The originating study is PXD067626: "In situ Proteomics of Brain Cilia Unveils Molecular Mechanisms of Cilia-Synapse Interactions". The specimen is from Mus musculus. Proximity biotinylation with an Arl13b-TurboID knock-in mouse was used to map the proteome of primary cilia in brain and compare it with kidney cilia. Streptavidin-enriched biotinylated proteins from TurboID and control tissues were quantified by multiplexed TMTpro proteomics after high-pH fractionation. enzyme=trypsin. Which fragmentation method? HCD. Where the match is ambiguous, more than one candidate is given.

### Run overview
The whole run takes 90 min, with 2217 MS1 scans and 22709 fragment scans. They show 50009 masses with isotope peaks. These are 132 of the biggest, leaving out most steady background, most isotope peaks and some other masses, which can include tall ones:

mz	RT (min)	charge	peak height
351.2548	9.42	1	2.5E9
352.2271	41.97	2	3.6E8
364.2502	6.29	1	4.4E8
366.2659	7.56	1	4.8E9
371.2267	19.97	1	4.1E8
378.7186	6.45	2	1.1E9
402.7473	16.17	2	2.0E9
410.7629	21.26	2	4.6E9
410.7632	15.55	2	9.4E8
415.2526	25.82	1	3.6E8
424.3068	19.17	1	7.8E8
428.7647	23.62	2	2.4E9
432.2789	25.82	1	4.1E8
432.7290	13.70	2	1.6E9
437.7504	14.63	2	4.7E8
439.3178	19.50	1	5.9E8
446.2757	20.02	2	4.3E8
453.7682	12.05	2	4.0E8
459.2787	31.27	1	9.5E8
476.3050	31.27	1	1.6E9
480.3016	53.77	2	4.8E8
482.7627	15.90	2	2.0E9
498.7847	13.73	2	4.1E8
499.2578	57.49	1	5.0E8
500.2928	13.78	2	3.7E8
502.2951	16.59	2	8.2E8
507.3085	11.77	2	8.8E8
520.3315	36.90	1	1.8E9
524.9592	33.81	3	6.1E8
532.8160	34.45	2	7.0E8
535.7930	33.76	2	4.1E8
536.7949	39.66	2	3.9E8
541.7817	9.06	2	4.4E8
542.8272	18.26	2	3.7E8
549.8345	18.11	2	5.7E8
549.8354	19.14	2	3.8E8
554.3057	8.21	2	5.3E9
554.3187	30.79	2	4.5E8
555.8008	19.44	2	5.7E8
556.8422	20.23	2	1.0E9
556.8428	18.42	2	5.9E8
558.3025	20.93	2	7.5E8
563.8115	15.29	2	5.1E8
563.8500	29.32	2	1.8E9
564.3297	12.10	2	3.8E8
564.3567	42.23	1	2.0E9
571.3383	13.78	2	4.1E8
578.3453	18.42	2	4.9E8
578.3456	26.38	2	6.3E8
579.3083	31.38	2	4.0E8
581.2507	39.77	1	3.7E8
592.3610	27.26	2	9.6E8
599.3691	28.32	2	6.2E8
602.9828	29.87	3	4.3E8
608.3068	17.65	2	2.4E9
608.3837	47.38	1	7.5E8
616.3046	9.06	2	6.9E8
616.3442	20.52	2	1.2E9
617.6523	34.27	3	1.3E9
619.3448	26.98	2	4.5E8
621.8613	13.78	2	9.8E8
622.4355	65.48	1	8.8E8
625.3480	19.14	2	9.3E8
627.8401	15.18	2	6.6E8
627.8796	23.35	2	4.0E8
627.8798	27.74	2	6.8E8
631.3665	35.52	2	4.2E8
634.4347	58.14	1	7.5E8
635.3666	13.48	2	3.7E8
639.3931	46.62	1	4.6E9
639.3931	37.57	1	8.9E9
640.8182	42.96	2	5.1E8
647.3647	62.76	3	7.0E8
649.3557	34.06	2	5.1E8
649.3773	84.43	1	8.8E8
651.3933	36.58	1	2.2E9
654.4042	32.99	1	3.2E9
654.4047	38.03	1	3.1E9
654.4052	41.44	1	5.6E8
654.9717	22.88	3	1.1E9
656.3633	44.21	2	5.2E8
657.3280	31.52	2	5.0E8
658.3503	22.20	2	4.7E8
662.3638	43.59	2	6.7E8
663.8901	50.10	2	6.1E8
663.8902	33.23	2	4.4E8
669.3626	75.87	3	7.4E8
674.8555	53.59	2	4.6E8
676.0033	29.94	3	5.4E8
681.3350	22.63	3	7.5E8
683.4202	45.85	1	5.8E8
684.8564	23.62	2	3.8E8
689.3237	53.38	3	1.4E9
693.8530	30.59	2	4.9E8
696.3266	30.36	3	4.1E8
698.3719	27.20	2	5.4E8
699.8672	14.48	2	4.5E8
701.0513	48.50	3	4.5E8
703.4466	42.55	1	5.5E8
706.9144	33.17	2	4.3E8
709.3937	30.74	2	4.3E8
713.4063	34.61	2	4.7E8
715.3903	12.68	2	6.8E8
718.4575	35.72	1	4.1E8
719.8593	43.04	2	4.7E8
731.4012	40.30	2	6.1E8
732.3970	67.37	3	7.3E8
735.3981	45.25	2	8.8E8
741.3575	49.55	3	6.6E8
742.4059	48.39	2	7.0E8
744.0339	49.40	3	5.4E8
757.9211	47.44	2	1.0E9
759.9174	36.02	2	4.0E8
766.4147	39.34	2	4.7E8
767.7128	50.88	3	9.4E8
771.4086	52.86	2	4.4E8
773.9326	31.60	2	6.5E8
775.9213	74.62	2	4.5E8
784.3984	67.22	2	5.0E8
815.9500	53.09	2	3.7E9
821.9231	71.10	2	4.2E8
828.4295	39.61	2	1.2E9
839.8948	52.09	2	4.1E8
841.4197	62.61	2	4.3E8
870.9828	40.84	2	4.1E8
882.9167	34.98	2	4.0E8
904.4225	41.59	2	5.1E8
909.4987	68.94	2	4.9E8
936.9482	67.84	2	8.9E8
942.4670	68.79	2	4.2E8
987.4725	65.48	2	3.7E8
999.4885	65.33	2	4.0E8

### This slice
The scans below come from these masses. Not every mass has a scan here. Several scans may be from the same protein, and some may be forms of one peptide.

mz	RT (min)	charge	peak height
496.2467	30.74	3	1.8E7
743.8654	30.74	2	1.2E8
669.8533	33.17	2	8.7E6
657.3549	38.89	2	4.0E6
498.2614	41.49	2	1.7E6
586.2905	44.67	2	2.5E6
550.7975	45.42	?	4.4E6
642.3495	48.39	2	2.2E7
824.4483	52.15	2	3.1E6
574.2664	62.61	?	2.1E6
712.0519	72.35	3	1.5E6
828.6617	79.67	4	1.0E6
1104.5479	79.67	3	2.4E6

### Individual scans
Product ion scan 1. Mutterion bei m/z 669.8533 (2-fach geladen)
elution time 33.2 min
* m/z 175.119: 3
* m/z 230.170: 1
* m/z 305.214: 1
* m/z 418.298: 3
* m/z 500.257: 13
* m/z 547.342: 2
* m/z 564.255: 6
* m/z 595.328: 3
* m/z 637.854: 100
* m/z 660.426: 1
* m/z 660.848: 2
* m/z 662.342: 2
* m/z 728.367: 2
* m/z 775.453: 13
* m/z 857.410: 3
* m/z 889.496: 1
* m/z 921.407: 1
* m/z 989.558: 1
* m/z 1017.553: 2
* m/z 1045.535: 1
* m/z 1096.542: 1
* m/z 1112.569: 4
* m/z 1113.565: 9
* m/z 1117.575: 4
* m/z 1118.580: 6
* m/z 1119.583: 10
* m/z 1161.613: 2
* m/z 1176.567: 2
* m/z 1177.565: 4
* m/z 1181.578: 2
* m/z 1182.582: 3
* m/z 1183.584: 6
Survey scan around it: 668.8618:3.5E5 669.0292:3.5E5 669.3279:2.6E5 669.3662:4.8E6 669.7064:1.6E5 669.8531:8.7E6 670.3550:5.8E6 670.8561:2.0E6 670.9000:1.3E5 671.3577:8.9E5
Annotated peaks: {"637.85": "parent-CH4SO 2+", "500.26": "y5-CH4SO", "775.45": "b4", "564.26": "y5", "175.12": "y1", "418.30": "b1", "857.41": "y8-CH4SO", "547.34": "b2", "1017.55": "b7", "728.37": "y7-CH4SO", "660.85": "parent-H2O 2+", "305.21": "tag ion", "889.50": "b6", "660.43": "b3", "921.41": "y8", "989.56": "a7"}
Suggested sequence: [+304.2071]-LELDGGQM[+15.9949]R (99%)
Protein: Neurexin-2 (Nrxn2, E9Q7X7)

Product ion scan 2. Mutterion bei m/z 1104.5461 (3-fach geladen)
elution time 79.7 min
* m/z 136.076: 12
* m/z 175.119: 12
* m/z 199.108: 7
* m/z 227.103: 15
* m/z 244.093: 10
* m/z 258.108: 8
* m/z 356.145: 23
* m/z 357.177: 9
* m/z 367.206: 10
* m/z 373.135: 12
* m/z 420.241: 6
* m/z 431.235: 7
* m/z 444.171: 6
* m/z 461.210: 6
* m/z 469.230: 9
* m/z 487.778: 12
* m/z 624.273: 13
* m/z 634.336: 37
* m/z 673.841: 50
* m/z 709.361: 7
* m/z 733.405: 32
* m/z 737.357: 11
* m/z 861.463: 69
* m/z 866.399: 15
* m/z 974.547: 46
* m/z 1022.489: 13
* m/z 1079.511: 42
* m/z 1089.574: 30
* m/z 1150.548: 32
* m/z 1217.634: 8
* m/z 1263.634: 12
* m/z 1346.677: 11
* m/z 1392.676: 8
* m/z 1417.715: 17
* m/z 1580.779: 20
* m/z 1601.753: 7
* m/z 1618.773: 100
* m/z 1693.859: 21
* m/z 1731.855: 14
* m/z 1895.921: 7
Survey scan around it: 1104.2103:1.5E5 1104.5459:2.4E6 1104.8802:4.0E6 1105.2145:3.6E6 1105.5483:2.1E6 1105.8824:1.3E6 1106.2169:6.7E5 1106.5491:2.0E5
Annotated peaks: {"1618.77": "y15", "861.46": "b5", "974.55": "b6", "1079.51": "y10", "634.34": "b3", "1150.55": "y11", "733.41": "b4", "1089.57": "b7", "356.15": "int PEE", "1693.86": "b12", "1580.78": "b11", "1417.72": "b10", "227.10": "int PE", "866.40": "y7", "1731.86": "y16", "1022.49": "y9", "624.27": "y5", "373.14": "int DQE", "175.12": "y1", "136.08": "immonium Y", "1263.63": "y12", "737.36": "y6", "1346.68": "b9", "244.09": "int DQ", "469.23": "int LPEE", "357.18": "int QID", "258.11": "int QE", "1392.68": "y13", "1217.63": "b8", "199.11": "int PE-CO", "1601.75": "y15-NH3", "420.24": "b1", "461.21": "y4", "444.17": "int DQEA"}
Suggested sequence: [+304.2071]-DVDVQIDQEAYLPEEIAGGVEIYNGDR (99%)
Protein: V-type proton ATPase subunit E 1 (Atp6v1e1, P50518)

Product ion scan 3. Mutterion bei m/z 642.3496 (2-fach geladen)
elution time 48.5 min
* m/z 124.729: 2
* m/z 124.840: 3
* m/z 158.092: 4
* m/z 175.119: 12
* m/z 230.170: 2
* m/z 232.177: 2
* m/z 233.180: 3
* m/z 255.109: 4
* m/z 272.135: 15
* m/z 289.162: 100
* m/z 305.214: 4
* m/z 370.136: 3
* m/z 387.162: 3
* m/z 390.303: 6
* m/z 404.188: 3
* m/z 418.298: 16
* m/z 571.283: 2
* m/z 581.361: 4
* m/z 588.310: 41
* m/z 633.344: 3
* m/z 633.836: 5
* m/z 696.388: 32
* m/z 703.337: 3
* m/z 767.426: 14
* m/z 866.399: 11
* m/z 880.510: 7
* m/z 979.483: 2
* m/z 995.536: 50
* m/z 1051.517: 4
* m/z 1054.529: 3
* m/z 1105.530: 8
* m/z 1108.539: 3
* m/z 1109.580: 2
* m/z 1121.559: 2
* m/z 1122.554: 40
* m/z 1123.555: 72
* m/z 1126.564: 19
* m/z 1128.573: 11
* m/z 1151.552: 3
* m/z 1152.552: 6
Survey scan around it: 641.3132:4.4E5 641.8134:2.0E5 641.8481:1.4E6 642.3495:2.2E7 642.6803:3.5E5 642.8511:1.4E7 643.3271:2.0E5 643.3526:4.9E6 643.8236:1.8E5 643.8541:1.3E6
Annotated peaks: {"289.16": "y2", "995.54": "b6", "588.31": "y5", "696.39": "b3", "418.30": "b1", "272.14": "y2-NH3", "767.43": "b4", "175.12": "y1", "866.40": "y7", "880.51": "b5", "390.30": "a1", "633.84": "parent-NH3 2+", "305.21": "tag ion", "581.36": "b2", "158.09": "y1-NH3", "633.34": "parent-H2O 2+", "703.34": "y6", "404.19": "y3", "387.16": "y3-NH3", "1109.58": "b7", "571.28": "y5-NH3"}
Suggested sequence: [+304.2071]-IYDALDNR (99%)
Protein: Cell division cycle protein 16 homolog (Cdc16, Q8R349)

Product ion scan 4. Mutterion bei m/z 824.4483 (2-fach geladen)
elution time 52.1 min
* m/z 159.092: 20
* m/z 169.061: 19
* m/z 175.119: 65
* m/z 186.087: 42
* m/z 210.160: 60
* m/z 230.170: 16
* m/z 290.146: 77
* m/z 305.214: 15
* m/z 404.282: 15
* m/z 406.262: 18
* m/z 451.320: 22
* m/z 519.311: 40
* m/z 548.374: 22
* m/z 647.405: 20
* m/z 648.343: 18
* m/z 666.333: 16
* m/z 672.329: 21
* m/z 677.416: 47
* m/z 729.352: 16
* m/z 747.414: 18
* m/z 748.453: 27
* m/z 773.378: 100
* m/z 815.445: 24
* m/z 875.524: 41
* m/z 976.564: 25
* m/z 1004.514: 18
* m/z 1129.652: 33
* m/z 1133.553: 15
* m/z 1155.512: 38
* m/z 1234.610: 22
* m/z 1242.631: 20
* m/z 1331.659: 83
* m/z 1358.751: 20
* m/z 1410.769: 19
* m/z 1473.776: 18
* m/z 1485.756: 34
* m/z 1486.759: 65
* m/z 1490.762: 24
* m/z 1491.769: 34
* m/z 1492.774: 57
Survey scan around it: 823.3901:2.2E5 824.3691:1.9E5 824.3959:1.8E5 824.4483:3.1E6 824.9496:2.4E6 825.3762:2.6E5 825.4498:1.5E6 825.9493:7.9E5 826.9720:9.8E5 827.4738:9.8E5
Annotated peaks: {"773.38": "y7", "290.15": "y2", "175.12": "y1", "976.56": "b6", "815.45": "parent-H2O 2+", "672.33": "y6", "1358.75": "b10", "647.41": "b3", "1242.63": "y11", "406.26": "b1", "1473.78": "b11", "305.21": "tag ion"}
Suggested sequence: [+304.2071]-TLQLDTPVADDR (99%)
Protein: Neurexin-2 (Nrxn2, E9Q7X7)

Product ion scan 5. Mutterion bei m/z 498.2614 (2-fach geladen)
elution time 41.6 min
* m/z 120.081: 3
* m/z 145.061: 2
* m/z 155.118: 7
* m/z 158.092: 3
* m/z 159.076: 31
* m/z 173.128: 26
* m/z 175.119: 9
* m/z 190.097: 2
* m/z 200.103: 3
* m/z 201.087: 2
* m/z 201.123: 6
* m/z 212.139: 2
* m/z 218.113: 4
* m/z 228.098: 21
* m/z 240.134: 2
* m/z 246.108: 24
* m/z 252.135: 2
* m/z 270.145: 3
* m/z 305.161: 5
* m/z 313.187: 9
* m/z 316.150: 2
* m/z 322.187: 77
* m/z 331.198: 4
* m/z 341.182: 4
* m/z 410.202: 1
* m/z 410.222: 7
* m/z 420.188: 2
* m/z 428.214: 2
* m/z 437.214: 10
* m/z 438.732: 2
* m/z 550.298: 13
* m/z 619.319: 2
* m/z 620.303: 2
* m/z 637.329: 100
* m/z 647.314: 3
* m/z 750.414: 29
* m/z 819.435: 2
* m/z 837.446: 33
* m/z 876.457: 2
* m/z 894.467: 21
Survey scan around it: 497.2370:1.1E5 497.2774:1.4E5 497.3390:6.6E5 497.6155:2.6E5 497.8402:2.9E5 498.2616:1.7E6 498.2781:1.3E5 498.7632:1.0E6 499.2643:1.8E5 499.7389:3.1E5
Annotated peaks: {"637.33": "y5", "322.19": "y2", "837.45": "y7", "159.08": "b2", "750.41": "y6", "173.13": "int SI-CO", "246.11": "b3", "228.10": "b3-H2O", "894.47": "y8", "550.30": "y4", "437.21": "y3", "175.12": "y1", "410.22": "y7-H2O 2+", "201.12": "int SI", "305.16": "y2-NH3", "341.18": "b4-H2O", "218.11": "a3", "120.08": "immonium F", "158.09": "y1-NH3", "420.19": "y3-NH3", "316.15": "int SLD", "876.46": "y8-H2O", "619.32": "y5-H2O", "620.30": "y5-NH3", "145.06": "int GS", "819.44": "y7-H2O", "438.73": "y8-H2O 2+", "428.21": "b5-H2O"}
Suggested sequence: TGSISLDFR (99%)
Protein: Neurexin-2 (Nrxn2, E9Q7X7)

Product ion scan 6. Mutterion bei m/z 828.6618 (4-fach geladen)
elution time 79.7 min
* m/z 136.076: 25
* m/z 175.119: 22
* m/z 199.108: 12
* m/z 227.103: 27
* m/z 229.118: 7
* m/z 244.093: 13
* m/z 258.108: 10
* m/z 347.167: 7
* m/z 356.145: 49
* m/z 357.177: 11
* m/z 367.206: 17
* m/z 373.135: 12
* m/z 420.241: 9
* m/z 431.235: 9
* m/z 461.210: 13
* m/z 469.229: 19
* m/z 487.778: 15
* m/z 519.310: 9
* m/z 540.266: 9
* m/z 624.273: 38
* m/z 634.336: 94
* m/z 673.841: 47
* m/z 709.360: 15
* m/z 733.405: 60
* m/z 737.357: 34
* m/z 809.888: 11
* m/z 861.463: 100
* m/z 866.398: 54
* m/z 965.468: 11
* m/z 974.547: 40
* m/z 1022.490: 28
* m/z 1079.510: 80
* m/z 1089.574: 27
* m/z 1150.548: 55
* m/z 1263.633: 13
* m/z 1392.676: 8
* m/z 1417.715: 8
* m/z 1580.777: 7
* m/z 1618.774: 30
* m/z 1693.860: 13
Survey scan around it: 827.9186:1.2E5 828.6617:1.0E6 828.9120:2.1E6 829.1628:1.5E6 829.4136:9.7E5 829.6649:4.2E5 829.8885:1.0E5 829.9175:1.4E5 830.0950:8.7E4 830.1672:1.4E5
Same neutral mass as scan 2, in a different charge state and at about the same time. Recurring here: scan 2's y6, y7, y9, y10, y11, y12, y13 and y15.
Annotated peaks: {"861.46": "b5", "634.34": "b3", "1079.51": "y10", "733.41": "b4", "1150.55": "y11", "866.40": "y7", "356.15": "int PEE", "974.55": "b6", "624.27": "y5", "737.36": "y6", "1618.77": "y15", "1022.49": "y9", "1089.57": "b7", "227.10": "int PE", "136.08": "immonium Y", "175.12": "y1", "469.23": "int LPEE", "244.09": "int DQ", "461.21": "y4", "1693.86": "b12", "1263.63": "y12", "373.14": "int DQE", "199.11": "int PE-CO", "357.18": "int QID", "965.47": "y8", "809.89": "y15 2+", "258.11": "int QE", "420.24": "b1", "519.31": "b2", "540.27": "int PEEIA", "1417.72": "b10", "1392.68": "y13", "347.17": "y3", "1580.78": "b11", "229.12": "int ID"}
Suggested sequence: [+304.2071]-DVDVQIDQEAYLPEEIAGGVEIYNGDR (99%)
Protein: V-type proton ATPase subunit E 1 (Atp6v1e1, P50518)

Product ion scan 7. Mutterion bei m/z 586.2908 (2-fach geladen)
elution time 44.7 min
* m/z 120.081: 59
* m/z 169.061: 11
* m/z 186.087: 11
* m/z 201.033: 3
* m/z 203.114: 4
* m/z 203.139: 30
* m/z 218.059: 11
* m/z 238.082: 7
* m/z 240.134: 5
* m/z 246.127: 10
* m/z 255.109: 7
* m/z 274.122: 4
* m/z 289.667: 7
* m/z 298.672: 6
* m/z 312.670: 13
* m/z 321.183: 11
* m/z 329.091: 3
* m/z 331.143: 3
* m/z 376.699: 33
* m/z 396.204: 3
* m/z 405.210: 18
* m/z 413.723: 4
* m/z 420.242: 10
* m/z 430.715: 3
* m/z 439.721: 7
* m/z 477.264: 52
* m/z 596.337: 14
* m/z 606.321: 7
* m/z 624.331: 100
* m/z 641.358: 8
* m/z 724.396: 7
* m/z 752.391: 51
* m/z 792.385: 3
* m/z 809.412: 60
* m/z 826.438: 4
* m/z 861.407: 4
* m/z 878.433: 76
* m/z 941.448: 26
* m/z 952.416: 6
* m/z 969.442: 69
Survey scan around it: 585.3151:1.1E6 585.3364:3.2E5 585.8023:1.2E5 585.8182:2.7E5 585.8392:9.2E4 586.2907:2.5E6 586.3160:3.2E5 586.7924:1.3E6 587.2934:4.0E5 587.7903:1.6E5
Annotated peaks: {"624.33": "b3", "969.44": "b6", "809.41": "b5", "120.08": "immonium F", "477.26": "b2", "752.39": "b4", "203.14": "y2", "941.45": "a6", "596.34": "a3", "218.06": "int GC[+57.0215]", "186.09": "int QG", "420.24": "b1", "246.13": "int C[+57.0215]L-CO", "724.40": "a4", "606.32": "b3-H2O", "952.42": "b6-NH3", "274.12": "int C[+57.0215]L", "331.14": "int GC[+57.0215]L", "792.39": "b5-NH3"}
Suggested sequence: [+304.2071]-DGFQGC[+57.0215]LA (99%)
Protein: Neurexin-2 (Nrxn2, E9Q7X7) (or a close relative)

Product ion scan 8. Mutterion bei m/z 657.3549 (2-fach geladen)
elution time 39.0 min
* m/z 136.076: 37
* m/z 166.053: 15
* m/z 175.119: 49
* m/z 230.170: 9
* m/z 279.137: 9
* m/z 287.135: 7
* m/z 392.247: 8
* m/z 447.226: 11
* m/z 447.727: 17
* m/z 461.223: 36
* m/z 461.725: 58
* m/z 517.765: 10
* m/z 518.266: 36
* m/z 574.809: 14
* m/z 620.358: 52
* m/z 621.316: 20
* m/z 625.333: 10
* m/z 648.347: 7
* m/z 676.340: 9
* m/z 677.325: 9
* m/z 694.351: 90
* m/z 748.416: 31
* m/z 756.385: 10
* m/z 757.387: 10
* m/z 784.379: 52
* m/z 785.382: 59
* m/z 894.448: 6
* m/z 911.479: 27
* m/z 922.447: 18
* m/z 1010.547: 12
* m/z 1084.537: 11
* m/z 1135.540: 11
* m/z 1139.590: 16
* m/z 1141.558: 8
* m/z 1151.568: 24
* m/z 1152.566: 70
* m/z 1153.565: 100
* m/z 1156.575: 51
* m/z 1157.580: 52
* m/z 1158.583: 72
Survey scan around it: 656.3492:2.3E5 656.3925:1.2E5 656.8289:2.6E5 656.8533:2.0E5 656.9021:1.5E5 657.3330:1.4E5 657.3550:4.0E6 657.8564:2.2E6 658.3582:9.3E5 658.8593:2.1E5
Annotated peaks: {"694.35": "y5", "620.36": "b3", "175.12": "y1", "136.08": "immonium Y", "748.42": "b4", "911.48": "b5", "1139.59": "b7", "1010.55": "b6", "676.34": "y5-H2O", "677.33": "y5-NH3", "392.25": "b1", "287.14": "y2-NH3", "648.35": "parent-H2O 2+", "894.45": "b5-NH3"}
Suggested sequence: [+304.2071]-SLDQYVER (99%)
Protein: Endoplasmin (Hsp90b1, P08113)

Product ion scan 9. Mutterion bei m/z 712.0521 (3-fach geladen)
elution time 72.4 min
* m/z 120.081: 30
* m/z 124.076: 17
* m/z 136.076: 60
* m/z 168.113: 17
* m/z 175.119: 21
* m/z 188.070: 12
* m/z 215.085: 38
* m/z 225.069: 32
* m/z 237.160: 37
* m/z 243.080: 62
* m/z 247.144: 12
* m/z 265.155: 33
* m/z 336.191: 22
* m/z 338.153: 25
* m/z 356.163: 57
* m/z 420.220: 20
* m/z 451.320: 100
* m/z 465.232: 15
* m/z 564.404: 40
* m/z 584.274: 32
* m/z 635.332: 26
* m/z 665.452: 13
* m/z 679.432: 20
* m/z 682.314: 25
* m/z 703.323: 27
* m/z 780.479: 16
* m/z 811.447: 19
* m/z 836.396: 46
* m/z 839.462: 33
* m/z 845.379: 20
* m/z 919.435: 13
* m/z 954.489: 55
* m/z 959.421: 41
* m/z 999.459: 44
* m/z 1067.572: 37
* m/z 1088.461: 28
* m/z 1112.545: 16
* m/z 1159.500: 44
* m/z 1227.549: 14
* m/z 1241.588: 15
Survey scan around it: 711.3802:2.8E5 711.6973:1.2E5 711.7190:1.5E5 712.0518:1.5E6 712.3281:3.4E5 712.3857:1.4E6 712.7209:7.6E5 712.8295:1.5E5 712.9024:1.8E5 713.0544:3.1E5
Annotated peaks: {"451.32": "y1", "136.08": "immonium Y", "836.40": "b5", "999.46": "b6", "564.40": "y2", "1067.57": "parent 2+", "1112.55": "b7", "780.48": "y4", "1241.59": "b8", "665.45": "y3"}
Suggested sequence: [+304.2071]-EEASDYLELDTIK[+304.2071] (99%)
Protein: Endoplasmin (Hsp90b1, P08113)

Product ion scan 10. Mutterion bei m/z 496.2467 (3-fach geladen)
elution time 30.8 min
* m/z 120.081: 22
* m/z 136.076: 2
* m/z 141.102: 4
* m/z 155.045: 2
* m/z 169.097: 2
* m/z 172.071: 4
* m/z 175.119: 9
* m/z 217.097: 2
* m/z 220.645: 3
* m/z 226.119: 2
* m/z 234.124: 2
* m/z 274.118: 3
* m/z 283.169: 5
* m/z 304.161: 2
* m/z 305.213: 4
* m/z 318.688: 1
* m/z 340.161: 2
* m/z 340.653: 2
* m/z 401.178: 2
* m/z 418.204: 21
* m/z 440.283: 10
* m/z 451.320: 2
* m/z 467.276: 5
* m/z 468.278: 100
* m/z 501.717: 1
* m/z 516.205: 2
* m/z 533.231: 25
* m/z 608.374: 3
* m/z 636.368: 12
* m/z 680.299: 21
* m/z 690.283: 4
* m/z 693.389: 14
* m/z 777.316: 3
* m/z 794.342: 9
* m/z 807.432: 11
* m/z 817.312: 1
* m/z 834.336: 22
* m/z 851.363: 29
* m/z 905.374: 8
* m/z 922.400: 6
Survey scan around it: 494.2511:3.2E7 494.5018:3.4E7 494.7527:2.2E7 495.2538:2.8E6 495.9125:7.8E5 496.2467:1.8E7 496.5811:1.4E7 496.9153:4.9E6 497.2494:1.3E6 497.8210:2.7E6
Annotated peaks: {"468.28": "b1", "851.36": "y7", "533.23": "y4", "834.34": "y7-NH3", "120.08": "immonium F", "418.20": "y3", "680.30": "y5", "693.39": "b4", "636.37": "b3", "807.43": "b5", "440.28": "a1", "794.34": "y6", "175.12": "y1", "905.37": "y8-NH3", "922.40": "y8", "305.21": "tag ion", "172.07": "int GN", "141.10": "int PA-CO", "777.32": "y6-NH3", "608.37": "a3", "136.08": "immonium Y", "304.16": "y2", "401.18": "y3-NH3", "169.10": "int PA", "516.21": "y4-NH3", "340.65": "y5 2+", "226.12": "int PAG", "340.16": "int PAGN", "501.72": "y9-NH3 2+"}
Suggested sequence: [+304.2071]-YPAGNFDNER (99%)
Protein: Neurexin-2 (Nrxn2, E9Q7X7)

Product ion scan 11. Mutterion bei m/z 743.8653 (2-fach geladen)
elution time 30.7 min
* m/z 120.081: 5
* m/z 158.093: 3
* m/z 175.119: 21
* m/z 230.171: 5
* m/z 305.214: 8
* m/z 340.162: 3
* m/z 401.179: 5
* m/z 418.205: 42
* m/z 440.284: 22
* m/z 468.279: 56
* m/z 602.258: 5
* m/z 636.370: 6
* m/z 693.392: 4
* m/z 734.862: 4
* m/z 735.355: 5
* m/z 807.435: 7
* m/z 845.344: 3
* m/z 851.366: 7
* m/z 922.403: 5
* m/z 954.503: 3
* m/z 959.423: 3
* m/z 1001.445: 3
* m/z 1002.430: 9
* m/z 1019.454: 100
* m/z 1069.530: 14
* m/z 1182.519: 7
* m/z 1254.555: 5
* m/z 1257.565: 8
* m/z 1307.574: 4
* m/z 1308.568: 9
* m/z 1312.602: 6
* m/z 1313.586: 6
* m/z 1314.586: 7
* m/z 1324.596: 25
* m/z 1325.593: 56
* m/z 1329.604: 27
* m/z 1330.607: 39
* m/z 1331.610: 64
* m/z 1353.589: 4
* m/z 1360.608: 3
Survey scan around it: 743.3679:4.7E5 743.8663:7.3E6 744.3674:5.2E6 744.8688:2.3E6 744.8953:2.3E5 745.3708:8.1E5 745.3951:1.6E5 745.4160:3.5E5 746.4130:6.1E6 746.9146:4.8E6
Same neutral mass as scan 10, at another charge and at about the same time. Shared peaks include that scan's b1, b3, b4, b5, y1, y3, y7 and y8.
Annotated peaks: {"1019.45": "y9", "468.28": "b1", "418.21": "y3", "440.28": "a1", "175.12": "y1", "1069.53": "b7", "1002.43": "y9-NH3", "305.21": "tag ion", "851.37": "y7", "807.44": "b5", "636.37": "b3", "735.36": "parent-NH3 2+", "602.26": "int PAGNFD", "401.18": "y3-NH3", "922.40": "y8", "120.08": "immonium F", "734.86": "parent-H2O 2+", "693.39": "b4", "1001.45": "y9-H2O", "954.50": "b6", "340.16": "int PAGN", "158.09": "y1-NH3"}
Suggested sequence: [+304.2071]-YPAGNFDNER (99%)
Protein: Neurexin-2 (Nrxn2, E9Q7X7)

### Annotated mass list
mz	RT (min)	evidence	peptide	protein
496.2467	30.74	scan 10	[+304.2071]-YPAGNFDNER	Nrxn2
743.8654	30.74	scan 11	[+304.2071]-YPAGNFDNER	Nrxn2
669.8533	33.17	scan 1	[+304.2071]-LELDGGQM[+15.9949]R	Nrxn2
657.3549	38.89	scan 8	[+304.2071]-SLDQYVER	Hsp90b1
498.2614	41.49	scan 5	TGSISLDFR	Nrxn2
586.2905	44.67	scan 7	[+304.2071]-DGFQGC[+57.0215]LA	Nrxn2 (or a close relative)
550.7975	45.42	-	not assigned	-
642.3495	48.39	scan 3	[+304.2071]-IYDALDNR	Cdc16
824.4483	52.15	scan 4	[+304.2071]-TLQLDTPVADDR	Nrxn2
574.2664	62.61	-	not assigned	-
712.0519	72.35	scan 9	[+304.2071]-EEASDYLELDTIK[+304.2071]	Hsp90b1
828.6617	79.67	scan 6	[+304.2071]-DVDVQIDQEAYLPEEIAGGVEIYNGDR	Atp6v1e1
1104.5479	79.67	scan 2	[+304.2071]-DVDVQIDQEAYLPEEIAGGVEIYNGDR	Atp6v1e1

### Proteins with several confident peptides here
- Scans 1, 4, 5, 7, 10 and 11: 5 peptides of Neurexin-2 (Nrxn2, E9Q7X7). These scans cover residues 100-111, 514-522, 783-791, 1060-1067 and 1250-1259 of its 1710 residues. 1 of the peptides could also come from a close relative.
- Scans 8 and 9: 2 peptides of Endoplasmin (Hsp90b1, P08113). These scans cover residues 253-265 and 523-530 of its 802 residues.